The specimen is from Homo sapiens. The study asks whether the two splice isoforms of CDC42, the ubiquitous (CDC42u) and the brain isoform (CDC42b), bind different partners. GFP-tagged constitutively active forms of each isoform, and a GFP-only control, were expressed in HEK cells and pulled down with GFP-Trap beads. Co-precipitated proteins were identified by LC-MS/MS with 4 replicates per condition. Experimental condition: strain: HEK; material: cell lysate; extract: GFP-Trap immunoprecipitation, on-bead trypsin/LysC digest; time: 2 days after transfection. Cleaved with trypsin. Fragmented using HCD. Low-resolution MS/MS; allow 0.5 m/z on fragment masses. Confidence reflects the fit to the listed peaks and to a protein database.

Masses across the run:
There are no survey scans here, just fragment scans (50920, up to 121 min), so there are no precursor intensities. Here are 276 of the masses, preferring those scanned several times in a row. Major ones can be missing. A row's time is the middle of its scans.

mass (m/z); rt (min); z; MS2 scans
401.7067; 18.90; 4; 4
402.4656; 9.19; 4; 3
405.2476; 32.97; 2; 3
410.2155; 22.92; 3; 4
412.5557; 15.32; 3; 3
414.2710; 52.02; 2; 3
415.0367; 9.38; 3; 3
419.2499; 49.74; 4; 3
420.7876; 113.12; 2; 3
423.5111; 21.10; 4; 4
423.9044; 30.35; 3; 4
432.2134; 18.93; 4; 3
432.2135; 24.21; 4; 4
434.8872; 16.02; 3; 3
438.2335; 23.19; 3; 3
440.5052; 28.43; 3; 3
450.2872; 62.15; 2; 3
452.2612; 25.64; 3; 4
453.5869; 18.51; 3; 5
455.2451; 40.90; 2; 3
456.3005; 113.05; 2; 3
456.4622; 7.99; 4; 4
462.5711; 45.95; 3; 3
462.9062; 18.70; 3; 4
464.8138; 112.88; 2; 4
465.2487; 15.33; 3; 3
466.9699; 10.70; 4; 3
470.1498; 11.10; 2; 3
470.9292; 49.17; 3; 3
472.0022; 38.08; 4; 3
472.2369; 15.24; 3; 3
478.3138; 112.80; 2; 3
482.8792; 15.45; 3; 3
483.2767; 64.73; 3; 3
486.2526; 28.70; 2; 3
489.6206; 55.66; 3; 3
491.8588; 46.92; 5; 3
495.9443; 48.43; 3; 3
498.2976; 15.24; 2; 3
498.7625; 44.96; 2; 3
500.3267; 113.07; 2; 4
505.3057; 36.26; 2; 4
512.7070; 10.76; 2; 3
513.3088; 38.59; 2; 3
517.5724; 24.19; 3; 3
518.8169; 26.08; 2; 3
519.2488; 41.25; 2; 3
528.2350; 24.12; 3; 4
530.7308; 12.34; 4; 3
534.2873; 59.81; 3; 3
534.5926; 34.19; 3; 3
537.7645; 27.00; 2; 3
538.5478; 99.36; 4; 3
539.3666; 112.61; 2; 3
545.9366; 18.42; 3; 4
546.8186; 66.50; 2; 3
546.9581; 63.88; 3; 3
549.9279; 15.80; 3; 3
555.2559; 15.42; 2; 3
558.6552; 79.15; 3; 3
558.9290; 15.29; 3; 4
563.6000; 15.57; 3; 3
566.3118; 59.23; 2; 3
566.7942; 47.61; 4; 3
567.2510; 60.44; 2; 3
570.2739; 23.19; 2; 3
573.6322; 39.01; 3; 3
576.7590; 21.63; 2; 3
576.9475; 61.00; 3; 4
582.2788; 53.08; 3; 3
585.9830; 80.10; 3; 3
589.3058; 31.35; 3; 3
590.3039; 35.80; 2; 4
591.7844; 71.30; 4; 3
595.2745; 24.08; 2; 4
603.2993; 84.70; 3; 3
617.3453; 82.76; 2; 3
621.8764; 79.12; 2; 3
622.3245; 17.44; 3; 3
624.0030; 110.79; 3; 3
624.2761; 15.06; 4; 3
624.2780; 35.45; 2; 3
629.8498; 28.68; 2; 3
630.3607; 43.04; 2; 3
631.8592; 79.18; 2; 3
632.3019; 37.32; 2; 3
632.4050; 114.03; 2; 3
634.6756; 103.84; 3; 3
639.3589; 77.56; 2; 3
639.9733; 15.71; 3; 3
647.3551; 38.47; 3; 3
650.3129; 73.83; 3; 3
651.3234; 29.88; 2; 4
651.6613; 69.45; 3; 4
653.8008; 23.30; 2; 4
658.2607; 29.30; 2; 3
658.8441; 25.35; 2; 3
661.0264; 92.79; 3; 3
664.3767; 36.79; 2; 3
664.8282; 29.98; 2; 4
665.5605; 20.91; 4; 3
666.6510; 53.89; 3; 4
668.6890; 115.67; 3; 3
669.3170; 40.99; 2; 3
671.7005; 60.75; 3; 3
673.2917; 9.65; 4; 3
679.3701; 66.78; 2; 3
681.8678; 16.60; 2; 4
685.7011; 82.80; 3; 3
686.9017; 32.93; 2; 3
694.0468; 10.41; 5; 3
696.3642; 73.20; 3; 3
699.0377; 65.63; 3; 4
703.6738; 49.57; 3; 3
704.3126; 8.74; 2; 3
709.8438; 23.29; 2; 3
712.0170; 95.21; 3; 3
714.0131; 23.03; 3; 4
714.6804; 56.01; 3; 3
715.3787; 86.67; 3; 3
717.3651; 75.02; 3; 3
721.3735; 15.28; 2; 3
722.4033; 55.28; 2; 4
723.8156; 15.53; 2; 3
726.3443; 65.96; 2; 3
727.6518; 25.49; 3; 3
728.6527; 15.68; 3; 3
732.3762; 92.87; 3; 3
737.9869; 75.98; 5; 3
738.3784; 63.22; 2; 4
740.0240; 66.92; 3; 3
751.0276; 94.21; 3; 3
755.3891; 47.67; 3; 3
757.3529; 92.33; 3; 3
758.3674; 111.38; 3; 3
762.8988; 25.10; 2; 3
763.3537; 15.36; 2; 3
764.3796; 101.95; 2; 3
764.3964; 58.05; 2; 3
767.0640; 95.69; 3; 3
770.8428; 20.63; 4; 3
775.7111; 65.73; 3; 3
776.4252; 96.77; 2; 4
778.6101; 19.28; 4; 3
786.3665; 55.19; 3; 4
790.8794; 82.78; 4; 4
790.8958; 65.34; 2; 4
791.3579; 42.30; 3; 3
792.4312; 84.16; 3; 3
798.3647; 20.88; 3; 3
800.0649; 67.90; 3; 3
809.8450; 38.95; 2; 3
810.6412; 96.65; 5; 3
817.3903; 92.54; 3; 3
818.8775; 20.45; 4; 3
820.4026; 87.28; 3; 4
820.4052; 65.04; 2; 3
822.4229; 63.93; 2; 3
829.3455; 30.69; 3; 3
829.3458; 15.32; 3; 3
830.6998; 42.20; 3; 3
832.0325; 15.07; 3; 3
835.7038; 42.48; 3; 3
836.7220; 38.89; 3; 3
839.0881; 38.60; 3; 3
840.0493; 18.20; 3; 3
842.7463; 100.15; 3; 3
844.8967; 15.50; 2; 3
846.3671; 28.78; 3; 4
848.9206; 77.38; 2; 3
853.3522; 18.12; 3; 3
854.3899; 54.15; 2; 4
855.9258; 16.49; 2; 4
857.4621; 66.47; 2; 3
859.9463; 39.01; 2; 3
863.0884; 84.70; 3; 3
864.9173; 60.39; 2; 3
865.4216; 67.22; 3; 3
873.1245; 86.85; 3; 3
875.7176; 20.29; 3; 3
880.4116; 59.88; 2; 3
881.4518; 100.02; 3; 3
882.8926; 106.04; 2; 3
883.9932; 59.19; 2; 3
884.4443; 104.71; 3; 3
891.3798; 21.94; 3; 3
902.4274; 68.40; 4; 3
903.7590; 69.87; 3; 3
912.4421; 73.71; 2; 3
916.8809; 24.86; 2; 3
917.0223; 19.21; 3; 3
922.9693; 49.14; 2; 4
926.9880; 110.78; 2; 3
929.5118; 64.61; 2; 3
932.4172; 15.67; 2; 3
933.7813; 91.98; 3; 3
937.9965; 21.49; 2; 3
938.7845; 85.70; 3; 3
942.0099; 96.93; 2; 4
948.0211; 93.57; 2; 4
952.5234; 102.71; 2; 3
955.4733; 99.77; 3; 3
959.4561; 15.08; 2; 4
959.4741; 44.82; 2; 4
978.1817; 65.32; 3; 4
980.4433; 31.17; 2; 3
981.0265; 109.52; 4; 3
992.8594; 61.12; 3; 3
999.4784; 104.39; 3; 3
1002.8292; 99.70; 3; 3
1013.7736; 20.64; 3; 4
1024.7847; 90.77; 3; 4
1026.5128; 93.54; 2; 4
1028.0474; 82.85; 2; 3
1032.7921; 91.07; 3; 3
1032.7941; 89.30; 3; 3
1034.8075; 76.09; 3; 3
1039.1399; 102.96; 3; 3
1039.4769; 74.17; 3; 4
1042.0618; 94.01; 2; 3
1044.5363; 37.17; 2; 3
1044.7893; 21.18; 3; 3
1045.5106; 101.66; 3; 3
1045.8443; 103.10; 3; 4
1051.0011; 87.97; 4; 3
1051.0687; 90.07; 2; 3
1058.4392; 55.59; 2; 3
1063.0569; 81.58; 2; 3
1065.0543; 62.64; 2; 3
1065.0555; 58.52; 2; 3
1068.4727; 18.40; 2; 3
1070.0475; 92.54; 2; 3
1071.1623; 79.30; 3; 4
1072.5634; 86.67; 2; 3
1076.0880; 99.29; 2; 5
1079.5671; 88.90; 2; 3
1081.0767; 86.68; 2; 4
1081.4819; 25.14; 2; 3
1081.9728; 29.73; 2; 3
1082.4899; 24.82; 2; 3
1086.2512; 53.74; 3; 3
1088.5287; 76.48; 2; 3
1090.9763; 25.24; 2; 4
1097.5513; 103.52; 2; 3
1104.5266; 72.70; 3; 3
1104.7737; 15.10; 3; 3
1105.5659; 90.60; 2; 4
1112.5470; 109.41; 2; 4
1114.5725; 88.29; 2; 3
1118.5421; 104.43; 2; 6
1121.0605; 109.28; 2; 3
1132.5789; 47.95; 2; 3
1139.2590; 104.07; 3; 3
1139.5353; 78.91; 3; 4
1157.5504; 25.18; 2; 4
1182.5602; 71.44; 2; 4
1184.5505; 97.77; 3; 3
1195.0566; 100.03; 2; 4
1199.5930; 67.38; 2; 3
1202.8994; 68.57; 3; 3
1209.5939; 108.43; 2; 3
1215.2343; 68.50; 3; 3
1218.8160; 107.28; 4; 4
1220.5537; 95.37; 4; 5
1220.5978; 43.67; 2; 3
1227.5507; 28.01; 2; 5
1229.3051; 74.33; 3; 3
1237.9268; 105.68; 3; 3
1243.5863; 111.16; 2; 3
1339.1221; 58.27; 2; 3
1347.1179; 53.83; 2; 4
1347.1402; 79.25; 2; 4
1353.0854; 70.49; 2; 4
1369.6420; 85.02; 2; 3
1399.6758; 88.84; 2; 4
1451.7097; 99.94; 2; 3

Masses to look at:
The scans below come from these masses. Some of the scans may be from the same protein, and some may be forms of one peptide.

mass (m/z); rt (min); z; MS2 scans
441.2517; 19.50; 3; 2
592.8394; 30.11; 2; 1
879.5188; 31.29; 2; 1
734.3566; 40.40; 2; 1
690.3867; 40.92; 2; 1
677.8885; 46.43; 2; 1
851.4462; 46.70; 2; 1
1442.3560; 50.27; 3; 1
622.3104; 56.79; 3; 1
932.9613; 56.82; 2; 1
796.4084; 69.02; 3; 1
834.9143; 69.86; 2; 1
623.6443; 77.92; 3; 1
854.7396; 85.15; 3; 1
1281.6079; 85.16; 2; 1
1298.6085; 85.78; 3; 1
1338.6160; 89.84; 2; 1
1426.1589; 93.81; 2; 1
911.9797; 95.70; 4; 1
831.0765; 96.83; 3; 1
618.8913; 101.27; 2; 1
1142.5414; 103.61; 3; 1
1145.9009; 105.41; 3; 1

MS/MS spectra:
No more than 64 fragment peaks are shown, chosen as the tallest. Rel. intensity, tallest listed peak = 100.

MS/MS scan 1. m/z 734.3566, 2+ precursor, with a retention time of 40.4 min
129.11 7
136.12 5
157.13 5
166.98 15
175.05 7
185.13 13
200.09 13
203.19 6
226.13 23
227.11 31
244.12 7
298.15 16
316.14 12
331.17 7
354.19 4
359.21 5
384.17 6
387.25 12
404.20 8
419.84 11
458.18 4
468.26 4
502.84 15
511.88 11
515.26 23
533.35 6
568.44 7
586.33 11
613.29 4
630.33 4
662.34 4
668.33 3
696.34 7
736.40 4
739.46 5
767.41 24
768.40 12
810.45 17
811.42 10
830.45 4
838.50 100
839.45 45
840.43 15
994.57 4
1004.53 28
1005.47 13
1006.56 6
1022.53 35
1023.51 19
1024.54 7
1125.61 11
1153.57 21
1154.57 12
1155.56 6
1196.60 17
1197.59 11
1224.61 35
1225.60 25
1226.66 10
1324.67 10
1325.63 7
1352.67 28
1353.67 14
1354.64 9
Fragment assignments: y2 +QP = 244.12 | y6 = 630.33 | b5 = 696.34 | b6 +A = 767.41 | b6++ = 384.17 | b7 +A = 838.50 | b7++ = 419.84 | b9 +PS = 1022.53 | b9++ = 511.88 | b10 +M = 1153.57 | b11 +A = 1224.61 | b12 +Q = 1352.67 | y2-H2O = 226.13 | y2-NH3 = 227.11 | y3-NH3 = 298.15 | y6-NH3 = 613.29 | b9-H2O = 1004.53 | a1 = 129.11 | a3 = 404.20 | a5 = 668.33 | a6 = 739.46 | a7 = 810.45 | a9 = 994.57 | a10 = 1125.61 | a11 = 1196.60 | a12 = 1324.67 | b4-H2O or y5-H2O = 515.26 | immonium Y = 136.12 | b6 isotope = 768.40 | b7 isotope = 839.45 | b9 isotope = 1023.51 | b10 isotope = 1154.57 | b11 isotope = 1225.60 | b12 isotope = 1353.67
First choice: RFQTYAAPSMAQP 99%
Protein: Condensin-2 complex subunit H2 (NCAPH2, Q6IBW4)

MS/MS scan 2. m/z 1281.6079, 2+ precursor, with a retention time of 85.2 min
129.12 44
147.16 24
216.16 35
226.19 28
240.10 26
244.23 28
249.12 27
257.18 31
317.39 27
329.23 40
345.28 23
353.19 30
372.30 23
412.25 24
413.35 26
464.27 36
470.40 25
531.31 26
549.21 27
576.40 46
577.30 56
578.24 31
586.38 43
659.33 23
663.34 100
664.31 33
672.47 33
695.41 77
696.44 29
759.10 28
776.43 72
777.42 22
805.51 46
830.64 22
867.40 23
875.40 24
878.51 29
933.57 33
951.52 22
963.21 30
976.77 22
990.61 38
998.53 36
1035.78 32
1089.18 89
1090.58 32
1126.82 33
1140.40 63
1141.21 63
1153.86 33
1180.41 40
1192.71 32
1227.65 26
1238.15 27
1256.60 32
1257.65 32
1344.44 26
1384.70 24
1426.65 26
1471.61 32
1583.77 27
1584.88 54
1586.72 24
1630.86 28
Fragment assignments: y1 +K = 147.16 | y5 = 576.40 | y6 +S = 663.34 | y7 +L = 776.43 | y8 +V = 875.40 | y10 +YD = 1153.86 | y11 +C = 1256.60 | y12 +Q = 1384.70 | y13 +S = 1471.61 | b2 +FT = 249.12 | b4 +SQ = 464.27 | b5 +L = 577.30 | b7 +LD = 805.51 | b8 +Q = 933.57 | y1-H2O = 129.12 | y2-H2O = 257.18 | b6-H2O = 672.47 | y9 or b9 = 990.61 | y6 isotope = 664.31 | y7 isotope = 777.42
First choice: FTSQLLDQGTSQCYDVLSSDVQK 90%
Protein: Dihydroxyacetone phosphate acyltransferase (GNPAT, O15228)

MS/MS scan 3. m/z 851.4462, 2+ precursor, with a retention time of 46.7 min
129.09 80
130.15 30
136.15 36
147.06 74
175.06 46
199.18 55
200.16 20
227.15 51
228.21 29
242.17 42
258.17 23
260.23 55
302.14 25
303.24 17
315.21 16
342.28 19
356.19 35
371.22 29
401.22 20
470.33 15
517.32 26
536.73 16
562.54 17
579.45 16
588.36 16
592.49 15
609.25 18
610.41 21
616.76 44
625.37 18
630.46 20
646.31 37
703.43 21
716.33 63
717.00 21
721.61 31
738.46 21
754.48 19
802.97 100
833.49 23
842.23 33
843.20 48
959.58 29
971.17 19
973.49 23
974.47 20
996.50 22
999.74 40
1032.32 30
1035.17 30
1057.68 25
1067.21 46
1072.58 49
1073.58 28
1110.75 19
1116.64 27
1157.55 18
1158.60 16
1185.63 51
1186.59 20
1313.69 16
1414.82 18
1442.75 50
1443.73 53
Fragment assignments: y1 +K = 147.06 | y2 +I = 260.23 | y4 +QE = 517.32 | y5 +I = 630.46 | y11++ = 616.76 | y13++ +ED = 738.46 | b2 +LI = 227.15 | b3 +E = 356.19 | b9 = 973.49 | b10 +V = 1072.58 | b11 +I = 1185.63 | b12 +Q = 1313.69 | b13 +E = 1442.75 | y1-H2O = 129.09 | y2-H2O = 242.17 | a2 = 199.18 | y3-H2O or b7++ = 371.22 | y10-NH3 or a11 = 1157.55 | parent-H2O++ = 842.23 | b10 isotope = 1073.58 | b11 isotope = 1186.59 | b13 isotope = 1443.73
First choice: LIEDGRGCEVIQEIK 90%
Protein: RNA-binding protein RO60 (RO60, P10155)

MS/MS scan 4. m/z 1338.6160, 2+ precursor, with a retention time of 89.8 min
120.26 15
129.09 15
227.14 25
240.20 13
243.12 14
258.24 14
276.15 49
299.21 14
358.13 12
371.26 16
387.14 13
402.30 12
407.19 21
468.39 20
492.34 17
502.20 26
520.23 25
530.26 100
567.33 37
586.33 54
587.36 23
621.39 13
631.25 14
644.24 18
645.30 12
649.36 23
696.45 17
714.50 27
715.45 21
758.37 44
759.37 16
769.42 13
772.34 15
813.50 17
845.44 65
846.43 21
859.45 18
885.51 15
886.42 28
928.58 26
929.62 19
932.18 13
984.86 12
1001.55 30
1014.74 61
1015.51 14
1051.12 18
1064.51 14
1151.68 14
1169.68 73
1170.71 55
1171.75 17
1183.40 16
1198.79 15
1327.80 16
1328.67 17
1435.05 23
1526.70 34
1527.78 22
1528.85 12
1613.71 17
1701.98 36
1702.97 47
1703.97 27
Fragment assignments: y5 = 530.26 | y7 +PM = 758.37 | y8 +S = 845.44 | y10 +GV = 1001.55 | y12 +PA = 1169.68 | y15 +PME = 1526.70 | y16 +S = 1613.71 | y20++ = 1014.74 | b2 +GA = 129.09 | b3 +F = 276.15 | b4 +M = 407.19 | b5 +L = 520.23 | b6 +E = 649.36 | y3-H2O = 358.13 | y6-NH3 = 644.24 | y12-H2O = 1151.68 | b5-H2O = 502.20 | b6-H2O = 631.25 | a5 = 492.34 | a6 = 621.39 | y2-NH3 or b3-H2O = 258.24 | y7 isotope = 759.37 | y8 isotope = 846.43 | y12 isotope = 1170.71 | y15 isotope = 1527.78
First choice: GAFMLEPEGMSPMEPAGVSPMPGTQK 99%
Protein: Condensin-2 complex subunit H2 (NCAPH2, Q6IBW4)

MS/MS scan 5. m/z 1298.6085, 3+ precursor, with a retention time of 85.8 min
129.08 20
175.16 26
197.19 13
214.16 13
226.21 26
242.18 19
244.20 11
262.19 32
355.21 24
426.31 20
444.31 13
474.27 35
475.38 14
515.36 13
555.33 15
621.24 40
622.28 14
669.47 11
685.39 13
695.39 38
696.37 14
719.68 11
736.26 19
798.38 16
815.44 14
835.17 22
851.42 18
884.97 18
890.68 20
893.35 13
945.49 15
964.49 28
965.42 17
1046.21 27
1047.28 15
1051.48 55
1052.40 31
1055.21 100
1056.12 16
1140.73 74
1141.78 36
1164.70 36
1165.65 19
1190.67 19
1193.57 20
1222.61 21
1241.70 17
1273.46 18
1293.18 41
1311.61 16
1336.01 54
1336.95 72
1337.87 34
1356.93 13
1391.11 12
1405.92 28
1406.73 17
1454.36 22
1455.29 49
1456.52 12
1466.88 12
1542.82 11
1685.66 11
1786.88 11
Fragment assignments: y1 +R = 175.16 | y2 +S = 262.19 | y4 +PD = 474.27 | y5 +F = 621.24 | y6 +D = 736.26 | y7 +D = 851.42 | y7++ = 426.31 | y8 +L = 964.49 | y9 +S = 1051.48 | y10 +L = 1164.70 | y11 +F = 1311.61 | y18++ = 1055.21 | y26++ = 1391.11 | b2 +QL = 242.18 | b5 +SSV = 515.36 | b8++ +QED = 444.31 | b15 = 1542.82 | b16++ +S = 815.44 | b18++ +GV = 893.35 | y2-H2O = 244.20 | y18-H2O++ = 1046.21 | a2 = 214.16 | y4 isotope = 475.38 | y5 isotope = 622.28 | y8 isotope = 965.42 | y9 isotope = 1052.40 | y10 isotope = 1165.65
First choice: QLSSVQEDRANGVASSGVPQEAENEFLSLDDFPDSR 90%
Protein: Condensin-2 complex subunit H2 (NCAPH2, Q6IBW4)

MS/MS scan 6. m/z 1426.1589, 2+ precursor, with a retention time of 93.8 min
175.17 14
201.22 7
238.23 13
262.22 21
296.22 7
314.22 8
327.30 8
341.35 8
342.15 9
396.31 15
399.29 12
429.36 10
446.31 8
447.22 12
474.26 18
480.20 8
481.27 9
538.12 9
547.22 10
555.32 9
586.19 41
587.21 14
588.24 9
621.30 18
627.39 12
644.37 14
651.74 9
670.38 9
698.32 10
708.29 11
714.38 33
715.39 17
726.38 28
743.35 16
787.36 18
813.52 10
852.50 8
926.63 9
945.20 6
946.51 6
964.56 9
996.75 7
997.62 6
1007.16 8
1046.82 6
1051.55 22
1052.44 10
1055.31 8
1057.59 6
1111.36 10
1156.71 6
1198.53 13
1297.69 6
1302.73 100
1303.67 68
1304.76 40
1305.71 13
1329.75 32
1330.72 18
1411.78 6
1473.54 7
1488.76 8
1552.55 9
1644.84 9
Relative to scan 5, this peptide measures about 1042.50 Da lighter. The peaks in common include that scan's y1, y2, y4, y5, y8, y9 and y18++.
Fragment assignments: y1 +R = 175.17 | y2 +S = 262.22 | y4 +PD = 474.26 | y5 +F = 621.30 | y8 +LDD = 964.56 | y9 +S = 1051.55 | y18++ = 1055.31 | b4 = 342.15 | b8 = 644.37 | b9 +V = 743.35 | b14 = 1297.69 | b15 +N = 1411.78 | y8-H2O = 946.51 | b5-NH3 = 396.31 | b8-NH3 = 627.39 | b9-NH3 = 726.38 | a4 = 314.22 | y9 isotope = 1052.44
First choice: ANGVASSGVPQEAENEFLSLDDFPDSR 98%
Protein: Condensin-2 complex subunit H2 (NCAPH2, Q6IBW4)

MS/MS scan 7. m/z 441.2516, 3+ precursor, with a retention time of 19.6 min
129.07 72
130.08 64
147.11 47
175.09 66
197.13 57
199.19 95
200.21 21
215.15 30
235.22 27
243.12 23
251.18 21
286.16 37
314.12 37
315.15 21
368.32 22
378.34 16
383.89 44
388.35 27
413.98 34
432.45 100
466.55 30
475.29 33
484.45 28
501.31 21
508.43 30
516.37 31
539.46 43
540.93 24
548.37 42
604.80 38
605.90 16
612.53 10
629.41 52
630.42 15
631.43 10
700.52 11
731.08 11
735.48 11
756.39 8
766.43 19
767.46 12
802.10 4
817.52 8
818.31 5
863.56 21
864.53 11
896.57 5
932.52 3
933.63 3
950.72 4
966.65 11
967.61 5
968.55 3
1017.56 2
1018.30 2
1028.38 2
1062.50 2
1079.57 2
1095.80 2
Fragment assignments: y1 +K = 147.11 | y4 +NVR = 516.37 | y5 +L = 629.41 | y6 +H = 766.43 | y6++ = 383.89 | y7 +P = 863.56 | y7++ = 432.45 | y8 +C = 966.65 | y9 +E = 1095.80 | y9++ = 548.37 | y10++ +L = 604.80 | y1-H2O = 129.07 | b9-H2O++ = 501.31 | a2 = 199.19 | y5 isotope = 630.42 | y6 isotope = 767.46 | y7 isotope = 864.53 | y8 isotope = 967.61
First choice: LLECPHLNVRK 90%
Protein: Importin-4 (IPO4, Q8TEX9)

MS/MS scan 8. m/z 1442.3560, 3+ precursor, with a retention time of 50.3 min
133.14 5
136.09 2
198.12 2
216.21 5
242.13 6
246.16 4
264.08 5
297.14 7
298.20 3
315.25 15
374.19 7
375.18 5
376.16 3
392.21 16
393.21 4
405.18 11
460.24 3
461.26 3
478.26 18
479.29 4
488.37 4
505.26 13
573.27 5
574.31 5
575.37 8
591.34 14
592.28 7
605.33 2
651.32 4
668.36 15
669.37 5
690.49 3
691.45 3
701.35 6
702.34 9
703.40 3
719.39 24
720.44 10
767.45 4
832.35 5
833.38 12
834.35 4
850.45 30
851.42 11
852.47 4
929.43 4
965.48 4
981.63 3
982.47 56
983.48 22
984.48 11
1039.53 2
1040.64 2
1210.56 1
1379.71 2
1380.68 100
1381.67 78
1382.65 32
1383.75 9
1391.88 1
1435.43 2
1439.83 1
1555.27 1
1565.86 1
Fragment assignments: none made
First choice: no peptide assigned

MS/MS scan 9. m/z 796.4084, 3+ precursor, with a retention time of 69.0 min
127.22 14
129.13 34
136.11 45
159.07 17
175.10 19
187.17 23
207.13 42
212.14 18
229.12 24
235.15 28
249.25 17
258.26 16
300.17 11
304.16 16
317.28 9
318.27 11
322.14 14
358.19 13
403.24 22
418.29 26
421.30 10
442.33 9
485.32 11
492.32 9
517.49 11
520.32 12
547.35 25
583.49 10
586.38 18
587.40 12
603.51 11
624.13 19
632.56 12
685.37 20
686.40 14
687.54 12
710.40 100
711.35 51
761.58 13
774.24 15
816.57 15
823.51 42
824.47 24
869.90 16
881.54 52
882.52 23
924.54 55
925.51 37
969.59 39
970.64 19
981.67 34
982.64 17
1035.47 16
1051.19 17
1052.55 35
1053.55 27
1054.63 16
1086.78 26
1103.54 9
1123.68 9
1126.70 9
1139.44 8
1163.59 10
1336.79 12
Fragment assignments: y1 +R = 175.10 | y3 +AA = 317.28 | y4 +T = 418.29 | y5 +E = 547.35 | y6 +Y = 710.40 | y7 +I = 823.51 | y8 +T = 924.54 | y9 +Q = 1052.55 | y10 +A = 1123.68 | b2 +AY = 235.15 | b3 +S = 322.14 | b4 +V = 421.30 | b5 +V = 520.32 | b11 = 1163.59 | y3-NH3 = 300.17 | b3-H2O = 304.16 | b4-H2O = 403.24 | b8-H2O = 816.57 | a2 = 207.13 | a5 = 492.32 | immonium Y = 136.11 | y6 isotope = 711.35 | y7 isotope = 824.47 | y8 isotope = 925.51 | y9 isotope = 1053.55
First choice: AYSVVKEGITDTAQTIYETAAR 99%
Protein: Autophagy-related protein 2 homolog B (ATG2B, Q96BY7)

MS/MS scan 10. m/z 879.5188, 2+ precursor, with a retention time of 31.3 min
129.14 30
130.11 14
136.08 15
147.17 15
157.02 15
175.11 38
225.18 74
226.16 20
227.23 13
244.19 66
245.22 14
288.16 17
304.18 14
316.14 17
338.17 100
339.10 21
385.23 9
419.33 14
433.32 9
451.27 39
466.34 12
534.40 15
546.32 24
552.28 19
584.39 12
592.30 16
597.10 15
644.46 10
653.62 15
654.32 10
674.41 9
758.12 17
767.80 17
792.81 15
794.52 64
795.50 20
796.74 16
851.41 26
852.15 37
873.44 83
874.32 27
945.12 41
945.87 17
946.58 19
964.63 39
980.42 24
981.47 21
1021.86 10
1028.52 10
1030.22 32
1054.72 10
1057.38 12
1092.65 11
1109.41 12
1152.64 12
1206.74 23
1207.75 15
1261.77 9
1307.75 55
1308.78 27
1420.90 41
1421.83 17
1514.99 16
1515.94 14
Fragment assignments: y1 +K = 147.17 | y2 +P = 244.19 | y6 = 584.39 | y8 +PL = 794.52 | y12 = 1206.74 | y13 +T = 1307.75 | y13++ = 654.32 | y14 +I = 1420.90 | b2 +SH = 225.18 | b3 +I = 338.17 | b4 +I = 451.27 | b5 +T = 552.28 | b8 +GNK = 851.41 | b9 +I = 964.63 | b12 +PLS = 1261.77 | b15 +GPV = 1514.99 | b15++ = 758.12 | y1-H2O = 129.14 | b4-H2O = 433.32 | b5-H2O = 534.40 | b9-H2O = 946.58 | y8 isotope = 795.50 | y12 isotope = 1207.75 | y13 isotope = 1308.78 | y14 isotope = 1421.83
First choice: SHIITGNKIPLSGPVPK 99%
Protein: Cell division cycle 7-related protein kinase (CDC7, O00311)

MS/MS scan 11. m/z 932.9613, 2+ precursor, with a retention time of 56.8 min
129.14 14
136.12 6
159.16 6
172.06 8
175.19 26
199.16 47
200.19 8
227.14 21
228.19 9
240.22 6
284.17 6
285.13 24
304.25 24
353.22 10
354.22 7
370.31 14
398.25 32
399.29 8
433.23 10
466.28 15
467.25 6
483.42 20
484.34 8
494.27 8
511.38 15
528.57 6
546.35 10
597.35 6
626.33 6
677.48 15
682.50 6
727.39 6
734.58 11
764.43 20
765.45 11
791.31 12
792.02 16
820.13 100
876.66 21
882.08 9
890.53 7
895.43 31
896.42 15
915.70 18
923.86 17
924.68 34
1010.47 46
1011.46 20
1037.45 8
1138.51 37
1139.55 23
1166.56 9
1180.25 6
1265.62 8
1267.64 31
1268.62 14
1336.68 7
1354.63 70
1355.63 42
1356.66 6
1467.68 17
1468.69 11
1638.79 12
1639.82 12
Fragment assignments: y1 +R = 175.19 | y2 +E = 304.25 | y3 +E = 433.23 | y4 +L = 546.35 | y5 +M = 677.48 | y6 +S = 764.43 | y7 +M = 895.43 | y8 +D = 1010.47 | y9 +K = 1138.51 | y10 +E = 1267.64 | y11 +S = 1354.63 | y12 +L = 1467.68 | y12++ = 734.58 | y13++ +N = 791.31 | y14 +G = 1638.79 | y14++ = 820.13 | y15++ +I = 876.66 | b2 +LI = 227.14 | b3 +G = 284.17 | b4 +N = 398.25 | b5 +L = 511.38 | b7 +SE = 727.39 | y11-H2O = 1336.68 | b5-NH3 = 494.27 | a2 = 199.16 | a4 = 370.31 | a5 = 483.42 | parent-H2O++ = 923.86 | b4 isotope = 399.29 | y6 isotope = 765.45 | y7 isotope = 896.42 | y8 isotope = 1011.46 | y9 isotope = 1139.55 | y10 isotope = 1268.62 | y11 isotope = 1355.63 | y12 isotope = 1468.69 | y14 isotope = 1639.82
First choice: LIGNLSEKDMSMLEER 99%
Protein: Cytoskeleton-associated protein 5 (CKAP5, Q14008)

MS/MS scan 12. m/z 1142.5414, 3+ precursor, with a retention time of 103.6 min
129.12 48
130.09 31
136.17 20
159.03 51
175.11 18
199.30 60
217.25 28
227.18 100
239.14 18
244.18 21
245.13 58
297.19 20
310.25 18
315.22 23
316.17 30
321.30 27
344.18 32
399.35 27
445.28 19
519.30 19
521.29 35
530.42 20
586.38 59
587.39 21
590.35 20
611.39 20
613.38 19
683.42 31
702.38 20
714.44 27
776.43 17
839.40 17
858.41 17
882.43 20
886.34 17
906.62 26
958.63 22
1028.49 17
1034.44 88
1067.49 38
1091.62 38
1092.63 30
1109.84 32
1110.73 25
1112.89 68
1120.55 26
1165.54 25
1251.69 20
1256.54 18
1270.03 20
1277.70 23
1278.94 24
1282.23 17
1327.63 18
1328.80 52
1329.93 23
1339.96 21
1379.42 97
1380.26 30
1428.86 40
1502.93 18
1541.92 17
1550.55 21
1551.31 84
Fragment assignments: y2 +YK = 310.25 | y8 = 882.43 | y24++ = 1328.80 | y24+++ = 886.34 | y25++ +T = 1379.42 | y26++ +V = 1428.86 | y28+++ +PF = 1034.44 | y29+++ +V = 1067.49 | b2 +II = 227.18 | b20++ = 1109.84 | y1-H2O = 129.12 | y28-H2O++ = 1541.92 | a2 = 199.30 | y28++ or b29-NH3++ = 1550.55 | immonium Y = 136.17
First choice: IIVPFVTCGDLSSYDSDRSYPLDLEGGSEYK 90%
Protein: tRNA (cytidine(32)/guanosine(34)-2'-O)-methyltransferase (FTSJ1, Q9UET6)

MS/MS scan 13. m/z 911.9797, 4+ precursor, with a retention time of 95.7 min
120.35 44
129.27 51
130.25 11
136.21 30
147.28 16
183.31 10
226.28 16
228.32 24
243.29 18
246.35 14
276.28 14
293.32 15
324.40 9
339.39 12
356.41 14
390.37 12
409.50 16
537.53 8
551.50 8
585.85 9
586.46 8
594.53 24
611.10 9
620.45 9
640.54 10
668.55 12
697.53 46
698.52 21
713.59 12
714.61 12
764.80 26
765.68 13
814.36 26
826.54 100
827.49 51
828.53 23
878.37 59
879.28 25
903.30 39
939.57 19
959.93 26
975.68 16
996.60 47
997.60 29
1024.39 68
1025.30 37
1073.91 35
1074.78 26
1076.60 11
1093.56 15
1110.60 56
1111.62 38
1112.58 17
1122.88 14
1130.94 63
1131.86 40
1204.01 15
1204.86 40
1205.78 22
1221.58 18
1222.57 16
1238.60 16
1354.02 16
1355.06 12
Fragment assignments: y1 +K = 147.28 | y2 +V = 246.35 | y3 +Y = 409.50 | y5 +GA = 537.53 | y6 +G = 594.53 | y7 +C = 697.53 | y8 +E = 826.54 | y9 +I = 939.57 | y10 +G = 996.60 | y11 +N = 1110.60 | y12 +Q = 1238.60 | b2 +LN = 228.32 | b3 +K = 356.41 | b6 +PFL = 713.59 | b8 +FD = 975.68 | b9 +T = 1076.60 | b10 +K = 1204.86 | b13++ +PLI = 764.80 | b14++ +V = 814.36 | b15++ +Q = 878.37 | b16++ +Y = 959.93 | b17++ +E = 1024.39 | b18++ +V = 1073.91 | b19++ +N = 1130.94 | b23++ = 1354.02 | b23+++ = 903.30 | y1-H2O = 129.27 | b3-NH3 = 339.39 | immonium F = 120.35 | immonium Y = 136.21 | y7 isotope = 698.52 | y8 isotope = 827.49 | y10 isotope = 997.60 | y11 isotope = 1111.62 | b10 isotope = 1205.78
First choice: LNKPFLFDTKPLIVQYEVNFQNGIECGGAYVK 90%
Protein: Calnexin (CANX, P27824)

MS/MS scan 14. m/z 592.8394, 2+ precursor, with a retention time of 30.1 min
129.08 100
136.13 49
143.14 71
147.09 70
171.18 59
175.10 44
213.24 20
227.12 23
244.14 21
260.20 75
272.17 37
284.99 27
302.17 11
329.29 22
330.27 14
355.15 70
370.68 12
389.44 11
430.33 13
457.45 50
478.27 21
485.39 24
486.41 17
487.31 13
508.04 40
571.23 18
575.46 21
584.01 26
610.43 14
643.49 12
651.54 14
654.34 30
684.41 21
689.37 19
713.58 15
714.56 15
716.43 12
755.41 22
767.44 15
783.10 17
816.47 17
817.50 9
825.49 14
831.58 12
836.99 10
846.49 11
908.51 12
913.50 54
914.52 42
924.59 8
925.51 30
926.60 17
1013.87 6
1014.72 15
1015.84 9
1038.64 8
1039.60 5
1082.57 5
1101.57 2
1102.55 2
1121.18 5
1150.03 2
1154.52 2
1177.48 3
Fragment assignments: y1 +K = 147.09 | y2 +I = 260.20 | y6 = 713.58 | y7 +C = 816.47 | y8 +P = 913.50 | y8++ = 457.45 | y9 +T = 1014.72 | y9++ = 508.04 | b2 +GI = 171.18 | b3 +T = 272.17 | b9 = 925.51 | b10 +I = 1038.64 | y1-H2O = 129.08 | b9-NH3 = 908.51 | a2 = 143.14 | a3 = 244.14 | parent-H2O++ = 584.01 | y7 isotope = 817.50 | b9 isotope = 926.60 | y9 isotope = 1015.84 | b10 isotope = 1039.60
First choice: GITPCKPIDIK 90%
Protein: Dihydroxyacetone phosphate acyltransferase (GNPAT, O15228)

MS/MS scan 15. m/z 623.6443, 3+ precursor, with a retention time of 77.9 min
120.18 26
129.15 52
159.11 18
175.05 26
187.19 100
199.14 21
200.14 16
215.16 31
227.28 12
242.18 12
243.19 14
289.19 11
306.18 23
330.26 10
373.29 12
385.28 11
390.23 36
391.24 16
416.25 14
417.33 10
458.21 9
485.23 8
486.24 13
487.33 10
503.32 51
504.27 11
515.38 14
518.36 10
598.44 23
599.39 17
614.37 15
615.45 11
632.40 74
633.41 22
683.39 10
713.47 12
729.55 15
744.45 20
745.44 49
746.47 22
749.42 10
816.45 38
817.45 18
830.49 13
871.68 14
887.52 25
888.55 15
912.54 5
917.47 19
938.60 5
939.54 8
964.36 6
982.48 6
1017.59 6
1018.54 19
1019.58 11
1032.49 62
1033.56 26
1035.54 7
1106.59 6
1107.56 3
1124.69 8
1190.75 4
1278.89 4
Fragment assignments: y1 +R = 175.05 | y2 +N = 289.19 | y3 +T = 390.23 | y4 +L = 503.32 | y5 +E = 632.40 | y6 +L = 745.44 | y7 +A = 816.45 | y8 +A = 887.52 | y9 +M = 1018.54 | y11 +TA = 1190.75 | b2 +GA = 129.15 | b11 = 982.48 | b13 +AA = 1124.69 | y4-H2O = 485.23 | y4-NH3 = 486.24 | y5-H2O = 614.37 | b5-H2O = 416.25 | b11-H2O = 964.36 | b12-H2O = 1035.54 | b12-H2O++ = 518.36 | b13-H2O = 1106.59 | y6++ or y3-NH3 = 373.29 | immonium F = 120.18 | y4 isotope = 504.27 | y5 isotope = 633.41 | y6 isotope = 746.47 | y7 isotope = 817.45 | y8 isotope = 888.55 | y9 isotope = 1019.58 | b13-H2O isotope = 1107.56
First choice: GAASFGTSTAMAALELTNR 99%
Protein: Autophagy-related protein 2 homolog B (ATG2B, Q96BY7)

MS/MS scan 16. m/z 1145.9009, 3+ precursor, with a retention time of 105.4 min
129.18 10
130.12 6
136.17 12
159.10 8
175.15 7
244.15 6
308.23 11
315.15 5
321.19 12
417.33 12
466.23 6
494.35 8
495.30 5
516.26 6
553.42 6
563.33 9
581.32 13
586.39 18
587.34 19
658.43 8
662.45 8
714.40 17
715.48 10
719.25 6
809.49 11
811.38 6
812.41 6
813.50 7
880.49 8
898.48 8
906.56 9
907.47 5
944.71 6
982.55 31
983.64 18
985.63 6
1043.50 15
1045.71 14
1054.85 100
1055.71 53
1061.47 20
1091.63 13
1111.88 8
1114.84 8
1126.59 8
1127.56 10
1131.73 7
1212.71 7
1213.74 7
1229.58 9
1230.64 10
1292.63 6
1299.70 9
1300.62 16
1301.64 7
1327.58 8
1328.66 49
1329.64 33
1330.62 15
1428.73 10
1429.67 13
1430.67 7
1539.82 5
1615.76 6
Fragment assignments: y1 +R = 175.15 | y3 +LE = 417.33 | y4 +V = 516.26 | y5 +A = 587.34 | y6 +A = 658.43 | y9 +PNL = 982.55 | y11 +DD = 1212.71 | y12 +S = 1299.70 | y13 +E = 1428.73 | y19++ = 1054.85 | b5 = 581.32 | b7 +TE = 811.38 | b8 +S = 898.48 | b9 +Y = 1061.47 | b11 +PA = 1229.58 | b12 +V = 1328.66 | y19-H2O++ = 1045.71 | b5-H2O = 563.33 | b8-H2O = 880.49 | b9-H2O = 1043.50 | b15-H2O++ = 809.49 | a12 = 1300.62 | immonium Y = 136.17 | immonium W = 159.10 | y9 isotope = 983.64 | b12 isotope = 1329.64
First choice: IHCNITESYPAVPPIWSVESDDPNLAAVLER 90%
Protein: Ubiquitin-conjugating enzyme E2 Q1 (UBE2Q1, Q7Z7E8)

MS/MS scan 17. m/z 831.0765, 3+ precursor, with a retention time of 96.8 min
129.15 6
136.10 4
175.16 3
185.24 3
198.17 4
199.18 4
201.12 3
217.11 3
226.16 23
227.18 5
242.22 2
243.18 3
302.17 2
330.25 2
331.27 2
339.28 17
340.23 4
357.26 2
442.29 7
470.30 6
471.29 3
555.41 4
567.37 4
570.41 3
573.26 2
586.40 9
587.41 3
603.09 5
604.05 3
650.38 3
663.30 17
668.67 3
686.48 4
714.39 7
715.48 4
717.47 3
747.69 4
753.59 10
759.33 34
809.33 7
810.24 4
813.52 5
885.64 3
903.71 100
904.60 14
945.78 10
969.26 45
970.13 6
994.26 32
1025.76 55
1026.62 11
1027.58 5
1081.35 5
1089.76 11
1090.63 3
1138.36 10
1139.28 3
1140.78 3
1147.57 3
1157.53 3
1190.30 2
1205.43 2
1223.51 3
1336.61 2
Fragment assignments: y1 +R = 175.16 | y5 = 650.38 | y15++ = 903.71 | y16++ +M = 969.26 | y17++ +L = 1025.76 | y18++ +Q = 1089.76 | y19++ +P = 1138.36 | y19+++ = 759.33 | b2 +LC = 217.11 | b4 +PQ = 442.29 | b5 +L = 555.41 | b6 +M = 686.48 | b14++ = 813.52 | immonium Y = 136.10
First choice: LCPQLMPMLEEALRSESPYQR 90%
Protein: Importin-4 (IPO4, Q8TEX9)

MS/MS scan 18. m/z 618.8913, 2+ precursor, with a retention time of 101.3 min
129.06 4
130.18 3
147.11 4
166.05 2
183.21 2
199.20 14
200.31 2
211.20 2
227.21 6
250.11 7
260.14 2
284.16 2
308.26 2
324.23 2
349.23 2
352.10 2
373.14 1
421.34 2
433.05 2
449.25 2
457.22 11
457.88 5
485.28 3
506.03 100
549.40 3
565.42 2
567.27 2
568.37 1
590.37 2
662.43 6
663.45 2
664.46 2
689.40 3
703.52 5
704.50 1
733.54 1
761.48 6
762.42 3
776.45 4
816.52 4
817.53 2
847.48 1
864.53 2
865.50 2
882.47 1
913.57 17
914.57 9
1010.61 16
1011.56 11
Fragment assignments: y1 +K = 147.11 | y2 +C = 250.11 | y3 +V = 349.23 | y6 +LQI = 703.52 | y7 +L = 816.52 | y8 +P = 913.57 | y8++ = 457.22 | y9 +P = 1010.61 | y9++ = 506.03 | b2 +LL = 227.21 | b4 +PP = 421.34 | y1-H2O = 129.06 | a2 = 199.20 | y6 isotope = 704.50 | y7 isotope = 817.53 | y8 isotope = 914.57 | y9 isotope = 1011.56
First choice: LLPPLLQIVCK 90%
Protein: Importin-4 (IPO4, Q8TEX9)

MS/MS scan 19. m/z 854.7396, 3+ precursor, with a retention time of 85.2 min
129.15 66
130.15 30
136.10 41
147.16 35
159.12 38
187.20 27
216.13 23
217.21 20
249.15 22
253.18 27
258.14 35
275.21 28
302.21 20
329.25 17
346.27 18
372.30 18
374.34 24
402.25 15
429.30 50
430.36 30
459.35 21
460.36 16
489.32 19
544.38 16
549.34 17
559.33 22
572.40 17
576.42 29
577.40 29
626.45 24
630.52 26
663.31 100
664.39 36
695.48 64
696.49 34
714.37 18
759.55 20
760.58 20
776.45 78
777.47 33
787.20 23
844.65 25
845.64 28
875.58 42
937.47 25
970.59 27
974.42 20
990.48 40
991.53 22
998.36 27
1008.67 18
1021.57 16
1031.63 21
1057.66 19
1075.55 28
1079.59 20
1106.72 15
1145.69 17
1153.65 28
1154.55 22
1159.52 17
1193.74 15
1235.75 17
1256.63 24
Same neutral mass as scan 2, in a different charge state and at about the same time. Recurring here: scan 2's b2, y1, y5, y6, y7, y8, y10 and y11.
Fragment assignments: y1 +K = 147.16 | y2 +Q = 275.21 | y3 +V = 374.34 | y4 +D = 489.32 | y5 +S = 576.42 | y6 +S = 663.31 | y7 +L = 776.45 | y8 +V = 875.58 | y10 +YD = 1153.65 | y11 +C = 1256.63 | b2 +FT = 249.15 | b15++ = 844.65 | y1-H2O = 129.15 | y2-NH3 = 258.14 | a5 = 549.34 | b5-H2O or y5-NH3 = 559.33 | y14++ or b14++ = 787.20 | b9 or y9 = 990.48 | immonium Y = 136.10 | y6 isotope = 664.39 | y7 isotope = 777.47 | y10 isotope = 1154.55
First choice: FTSQLLDQGTSQCYDVLSSDVQK 90%
Protein: Dihydroxyacetone phosphate acyltransferase (GNPAT, O15228)

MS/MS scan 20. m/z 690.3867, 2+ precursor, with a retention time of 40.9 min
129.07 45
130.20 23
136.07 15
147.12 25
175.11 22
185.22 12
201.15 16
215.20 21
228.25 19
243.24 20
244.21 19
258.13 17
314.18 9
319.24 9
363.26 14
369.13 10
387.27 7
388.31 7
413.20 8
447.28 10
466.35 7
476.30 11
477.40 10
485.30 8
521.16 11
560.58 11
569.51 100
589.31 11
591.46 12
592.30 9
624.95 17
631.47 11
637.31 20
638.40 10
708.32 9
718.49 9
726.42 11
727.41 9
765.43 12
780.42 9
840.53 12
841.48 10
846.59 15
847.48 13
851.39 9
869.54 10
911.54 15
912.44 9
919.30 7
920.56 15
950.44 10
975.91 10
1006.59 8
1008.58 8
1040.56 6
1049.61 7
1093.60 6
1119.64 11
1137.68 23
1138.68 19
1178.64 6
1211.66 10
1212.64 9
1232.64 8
Fragment assignments: y1 +R = 175.11 | y3 +ST = 363.26 | y4 +L = 476.30 | y5 +I = 589.31 | y6 +H = 726.42 | y7 +N = 840.53 | y9 +SI = 1040.56 | y10 +P = 1137.68 | y10++ = 569.51 | b2 +IE = 243.24 | y10-H2O = 1119.64 | b6-NH3 = 637.31 | b7-H2O++ = 387.27 | a2 = 215.20 | b6-NH3 isotope = 638.40 | y10 isotope = 1138.68
First choice: IEPSINHILSTR 99%
Protein: Mitotic checkpoint serine/threonine-protein kinase BUB1 beta (BUB1B, O60566)

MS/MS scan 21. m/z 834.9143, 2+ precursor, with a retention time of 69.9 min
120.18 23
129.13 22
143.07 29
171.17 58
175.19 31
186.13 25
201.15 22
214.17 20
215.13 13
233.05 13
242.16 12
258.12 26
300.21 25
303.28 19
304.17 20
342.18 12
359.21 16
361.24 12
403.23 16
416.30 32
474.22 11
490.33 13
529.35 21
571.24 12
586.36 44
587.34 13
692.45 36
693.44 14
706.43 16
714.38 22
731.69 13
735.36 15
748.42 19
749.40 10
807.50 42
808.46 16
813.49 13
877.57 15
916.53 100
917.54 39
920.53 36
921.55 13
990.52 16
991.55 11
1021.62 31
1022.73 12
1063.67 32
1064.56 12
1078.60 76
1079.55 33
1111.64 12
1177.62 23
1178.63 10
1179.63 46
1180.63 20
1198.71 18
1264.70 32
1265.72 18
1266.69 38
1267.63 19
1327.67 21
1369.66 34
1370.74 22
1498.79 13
Fragment assignments: y1 +R = 175.19 | y2 +Q = 303.28 | y3 +L = 416.30 | y4 +I = 529.35 | y5 +Y = 692.45 | y6 +D = 807.50 | y7 +L = 920.53 | y8 +T = 1021.62 | y9 +G = 1078.60 | y10 +T = 1179.63 | y11 +S = 1266.69 | y12 +C = 1369.66 | y13 +E = 1498.79 | b2 +VA = 171.17 | b3 +E = 300.21 | b4 +C = 403.23 | b5 +S = 490.33 | a2 = 143.07 | y5 isotope = 693.44 | y6 isotope = 808.46 | y7 isotope = 921.55 | y8 isotope = 1022.73 | y9 isotope = 1079.55 | y10 isotope = 1180.63 | y11 isotope = 1267.63 | y12 isotope = 1370.74
First choice: VAECSTGTLDYILQR 90%
Protein: Alpha-ketoglutarate-dependent dioxygenase FTO (FTO, Q9C0B1)

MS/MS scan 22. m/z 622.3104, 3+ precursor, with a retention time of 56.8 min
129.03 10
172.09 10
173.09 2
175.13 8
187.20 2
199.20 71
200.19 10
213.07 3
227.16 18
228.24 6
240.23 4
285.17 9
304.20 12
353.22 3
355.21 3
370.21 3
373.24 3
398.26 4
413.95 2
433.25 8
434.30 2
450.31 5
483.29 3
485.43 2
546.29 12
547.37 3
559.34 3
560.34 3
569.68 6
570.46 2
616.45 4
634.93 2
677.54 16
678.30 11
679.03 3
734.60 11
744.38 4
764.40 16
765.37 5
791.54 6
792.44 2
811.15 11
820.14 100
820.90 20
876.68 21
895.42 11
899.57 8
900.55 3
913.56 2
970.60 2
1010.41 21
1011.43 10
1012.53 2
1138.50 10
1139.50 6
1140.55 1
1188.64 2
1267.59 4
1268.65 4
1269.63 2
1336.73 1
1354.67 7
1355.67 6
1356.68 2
Same neutral mass as scan 11, at another charge and at about the same time. Recurring here: that scan's y8, y9, y10, y11, y12++, y13++, y14++ and y15++.
Fragment assignments: y1 +R = 175.13 | y2 +E = 304.20 | y3 +E = 433.25 | y4 +L = 546.29 | y6 +SM = 764.40 | y7 +M = 895.42 | y8 +D = 1010.41 | y9 +K = 1138.50 | y9++ = 569.68 | y10 +E = 1267.59 | y11 +S = 1354.67 | y12++ +L = 734.60 | y13++ +N = 791.54 | y14++ +G = 820.14 | y15++ +I = 876.68 | b2 +LI = 227.16 | b4 +GN = 398.26 | b9 = 970.60 | b11 +MS = 1188.64 | y14-H2O++ = 811.15 | a2 = 199.20 | y5 or y11++ = 677.54 | parent-H2O+++ = 616.45 | y3 isotope = 434.30 | y4 isotope = 547.37 | y6 isotope = 765.37 | y8 isotope = 1011.43 | y9 isotope = 1139.50 | y10 isotope = 1268.65 | y11 isotope = 1355.67
First choice: LIGNLSEKDMSMLEER 99%
Protein: Cytoskeleton-associated protein 5 (CKAP5, Q14008)

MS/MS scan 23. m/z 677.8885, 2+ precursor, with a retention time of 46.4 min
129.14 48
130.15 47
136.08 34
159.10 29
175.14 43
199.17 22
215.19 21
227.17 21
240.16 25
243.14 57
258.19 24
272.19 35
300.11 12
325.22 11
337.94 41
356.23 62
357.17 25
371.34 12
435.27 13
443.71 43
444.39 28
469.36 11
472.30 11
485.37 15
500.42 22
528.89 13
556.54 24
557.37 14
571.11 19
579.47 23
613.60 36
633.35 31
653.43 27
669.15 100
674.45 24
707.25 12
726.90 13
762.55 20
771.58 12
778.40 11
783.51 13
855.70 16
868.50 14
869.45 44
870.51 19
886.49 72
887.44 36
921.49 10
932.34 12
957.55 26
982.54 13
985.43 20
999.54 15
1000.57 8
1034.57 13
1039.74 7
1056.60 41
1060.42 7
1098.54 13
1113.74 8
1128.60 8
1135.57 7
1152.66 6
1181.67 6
Fragment assignments: y1 +R = 175.14 | y3 +RI = 444.39 | y5 +TE = 674.45 | y5++ = 337.94 | y7 +PD = 886.49 | y7++ = 443.71 | y8 +L = 999.54 | y8++ = 500.42 | y10++ +LL = 613.60 | b2 +EL = 243.14 | b3 +L = 356.23 | b4 +L = 469.36 | y7-H2O = 868.50 | y7-NH3 = 869.45 | y8-NH3 = 982.54 | a2 = 215.19 | a6 = 653.43 | a9 = 1039.74 | a10 = 1152.66 | parent-H2O++ = 669.15 | y7-NH3 isotope = 870.51 | y7 isotope = 887.44 | y8 isotope = 1000.57
First choice: ELLLPDTERIR 99%
Protein: Importin-4 (IPO4, Q8TEX9)

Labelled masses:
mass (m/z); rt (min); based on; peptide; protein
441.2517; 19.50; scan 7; LLECPHLNVRK; IPO4
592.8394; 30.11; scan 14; GITPCKPIDIK; GNPAT
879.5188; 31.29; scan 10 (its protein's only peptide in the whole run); SHIITGNKIPLSGPVPK; CDC7 (rests on one peptide)
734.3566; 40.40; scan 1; RFQTYAAPSMAQP; NCAPH2
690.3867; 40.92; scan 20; IEPSINHILSTR; BUB1B
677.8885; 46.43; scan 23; ELLLPDTERIR; IPO4
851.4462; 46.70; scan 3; LIEDGRGCEVIQEIK; RO60
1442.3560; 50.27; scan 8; unknown; -
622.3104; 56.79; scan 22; LIGNLSEKDMSMLEER; CKAP5
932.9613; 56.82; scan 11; LIGNLSEKDMSMLEER; CKAP5
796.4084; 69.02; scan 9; AYSVVKEGITDTAQTIYETAAR; ATG2B
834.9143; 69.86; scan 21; VAECSTGTLDYILQR; FTO
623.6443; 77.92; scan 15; GAASFGTSTAMAALELTNR; ATG2B
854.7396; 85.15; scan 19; FTSQLLDQGTSQCYDVLSSDVQK; GNPAT
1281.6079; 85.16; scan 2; FTSQLLDQGTSQCYDVLSSDVQK; GNPAT
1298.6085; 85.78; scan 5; QLSSVQEDRANGVASSGVPQEAENEFLSLDDFPDSR; NCAPH2
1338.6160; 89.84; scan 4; GAFMLEPEGMSPMEPAGVSPMPGTQK; NCAPH2
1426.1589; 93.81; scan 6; ANGVASSGVPQEAENEFLSLDDFPDSR; NCAPH2
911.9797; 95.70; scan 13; LNKPFLFDTKPLIVQYEVNFQNGIECGGAYVK; CANX
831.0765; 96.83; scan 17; LCPQLMPMLEEALRSESPYQR; IPO4
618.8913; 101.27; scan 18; LLPPLLQIVCK; IPO4
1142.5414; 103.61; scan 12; IIVPFVTCGDLSSYDSDRSYPLDLEGGSEYK; FTSJ1
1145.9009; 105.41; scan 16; IHCNITESYPAVPPIWSVESDDPNLAAVLER; UBE2Q1

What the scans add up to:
- Scans 1, 4, 5 and 6: 4 peptides of Condensin-2 complex subunit H2 (NCAPH2, Q6IBW4). These scans cover residues 93-128, 190-215 and 593-605 of its 605 residues.
- Scans 2, 14 and 19: 2 peptides of Dihydroxyacetone phosphate acyltransferase (GNPAT, O15228). These scans cover residues 62-72 and 607-629 of its 680 residues.
- Scans 7, 17, 18 and 23: 4 peptides of Importin-4 (IPO4, Q8TEX9). These scans cover residues 12-22, 349-369, 391-401 and 705-715 of its 1081 residues.
- Scans 9 and 15: 2 peptides of Autophagy-related protein 2 homolog B (ATG2B, Q96BY7). These scans cover residues 1928-1946 and 1996-2017 of its 2078 residues.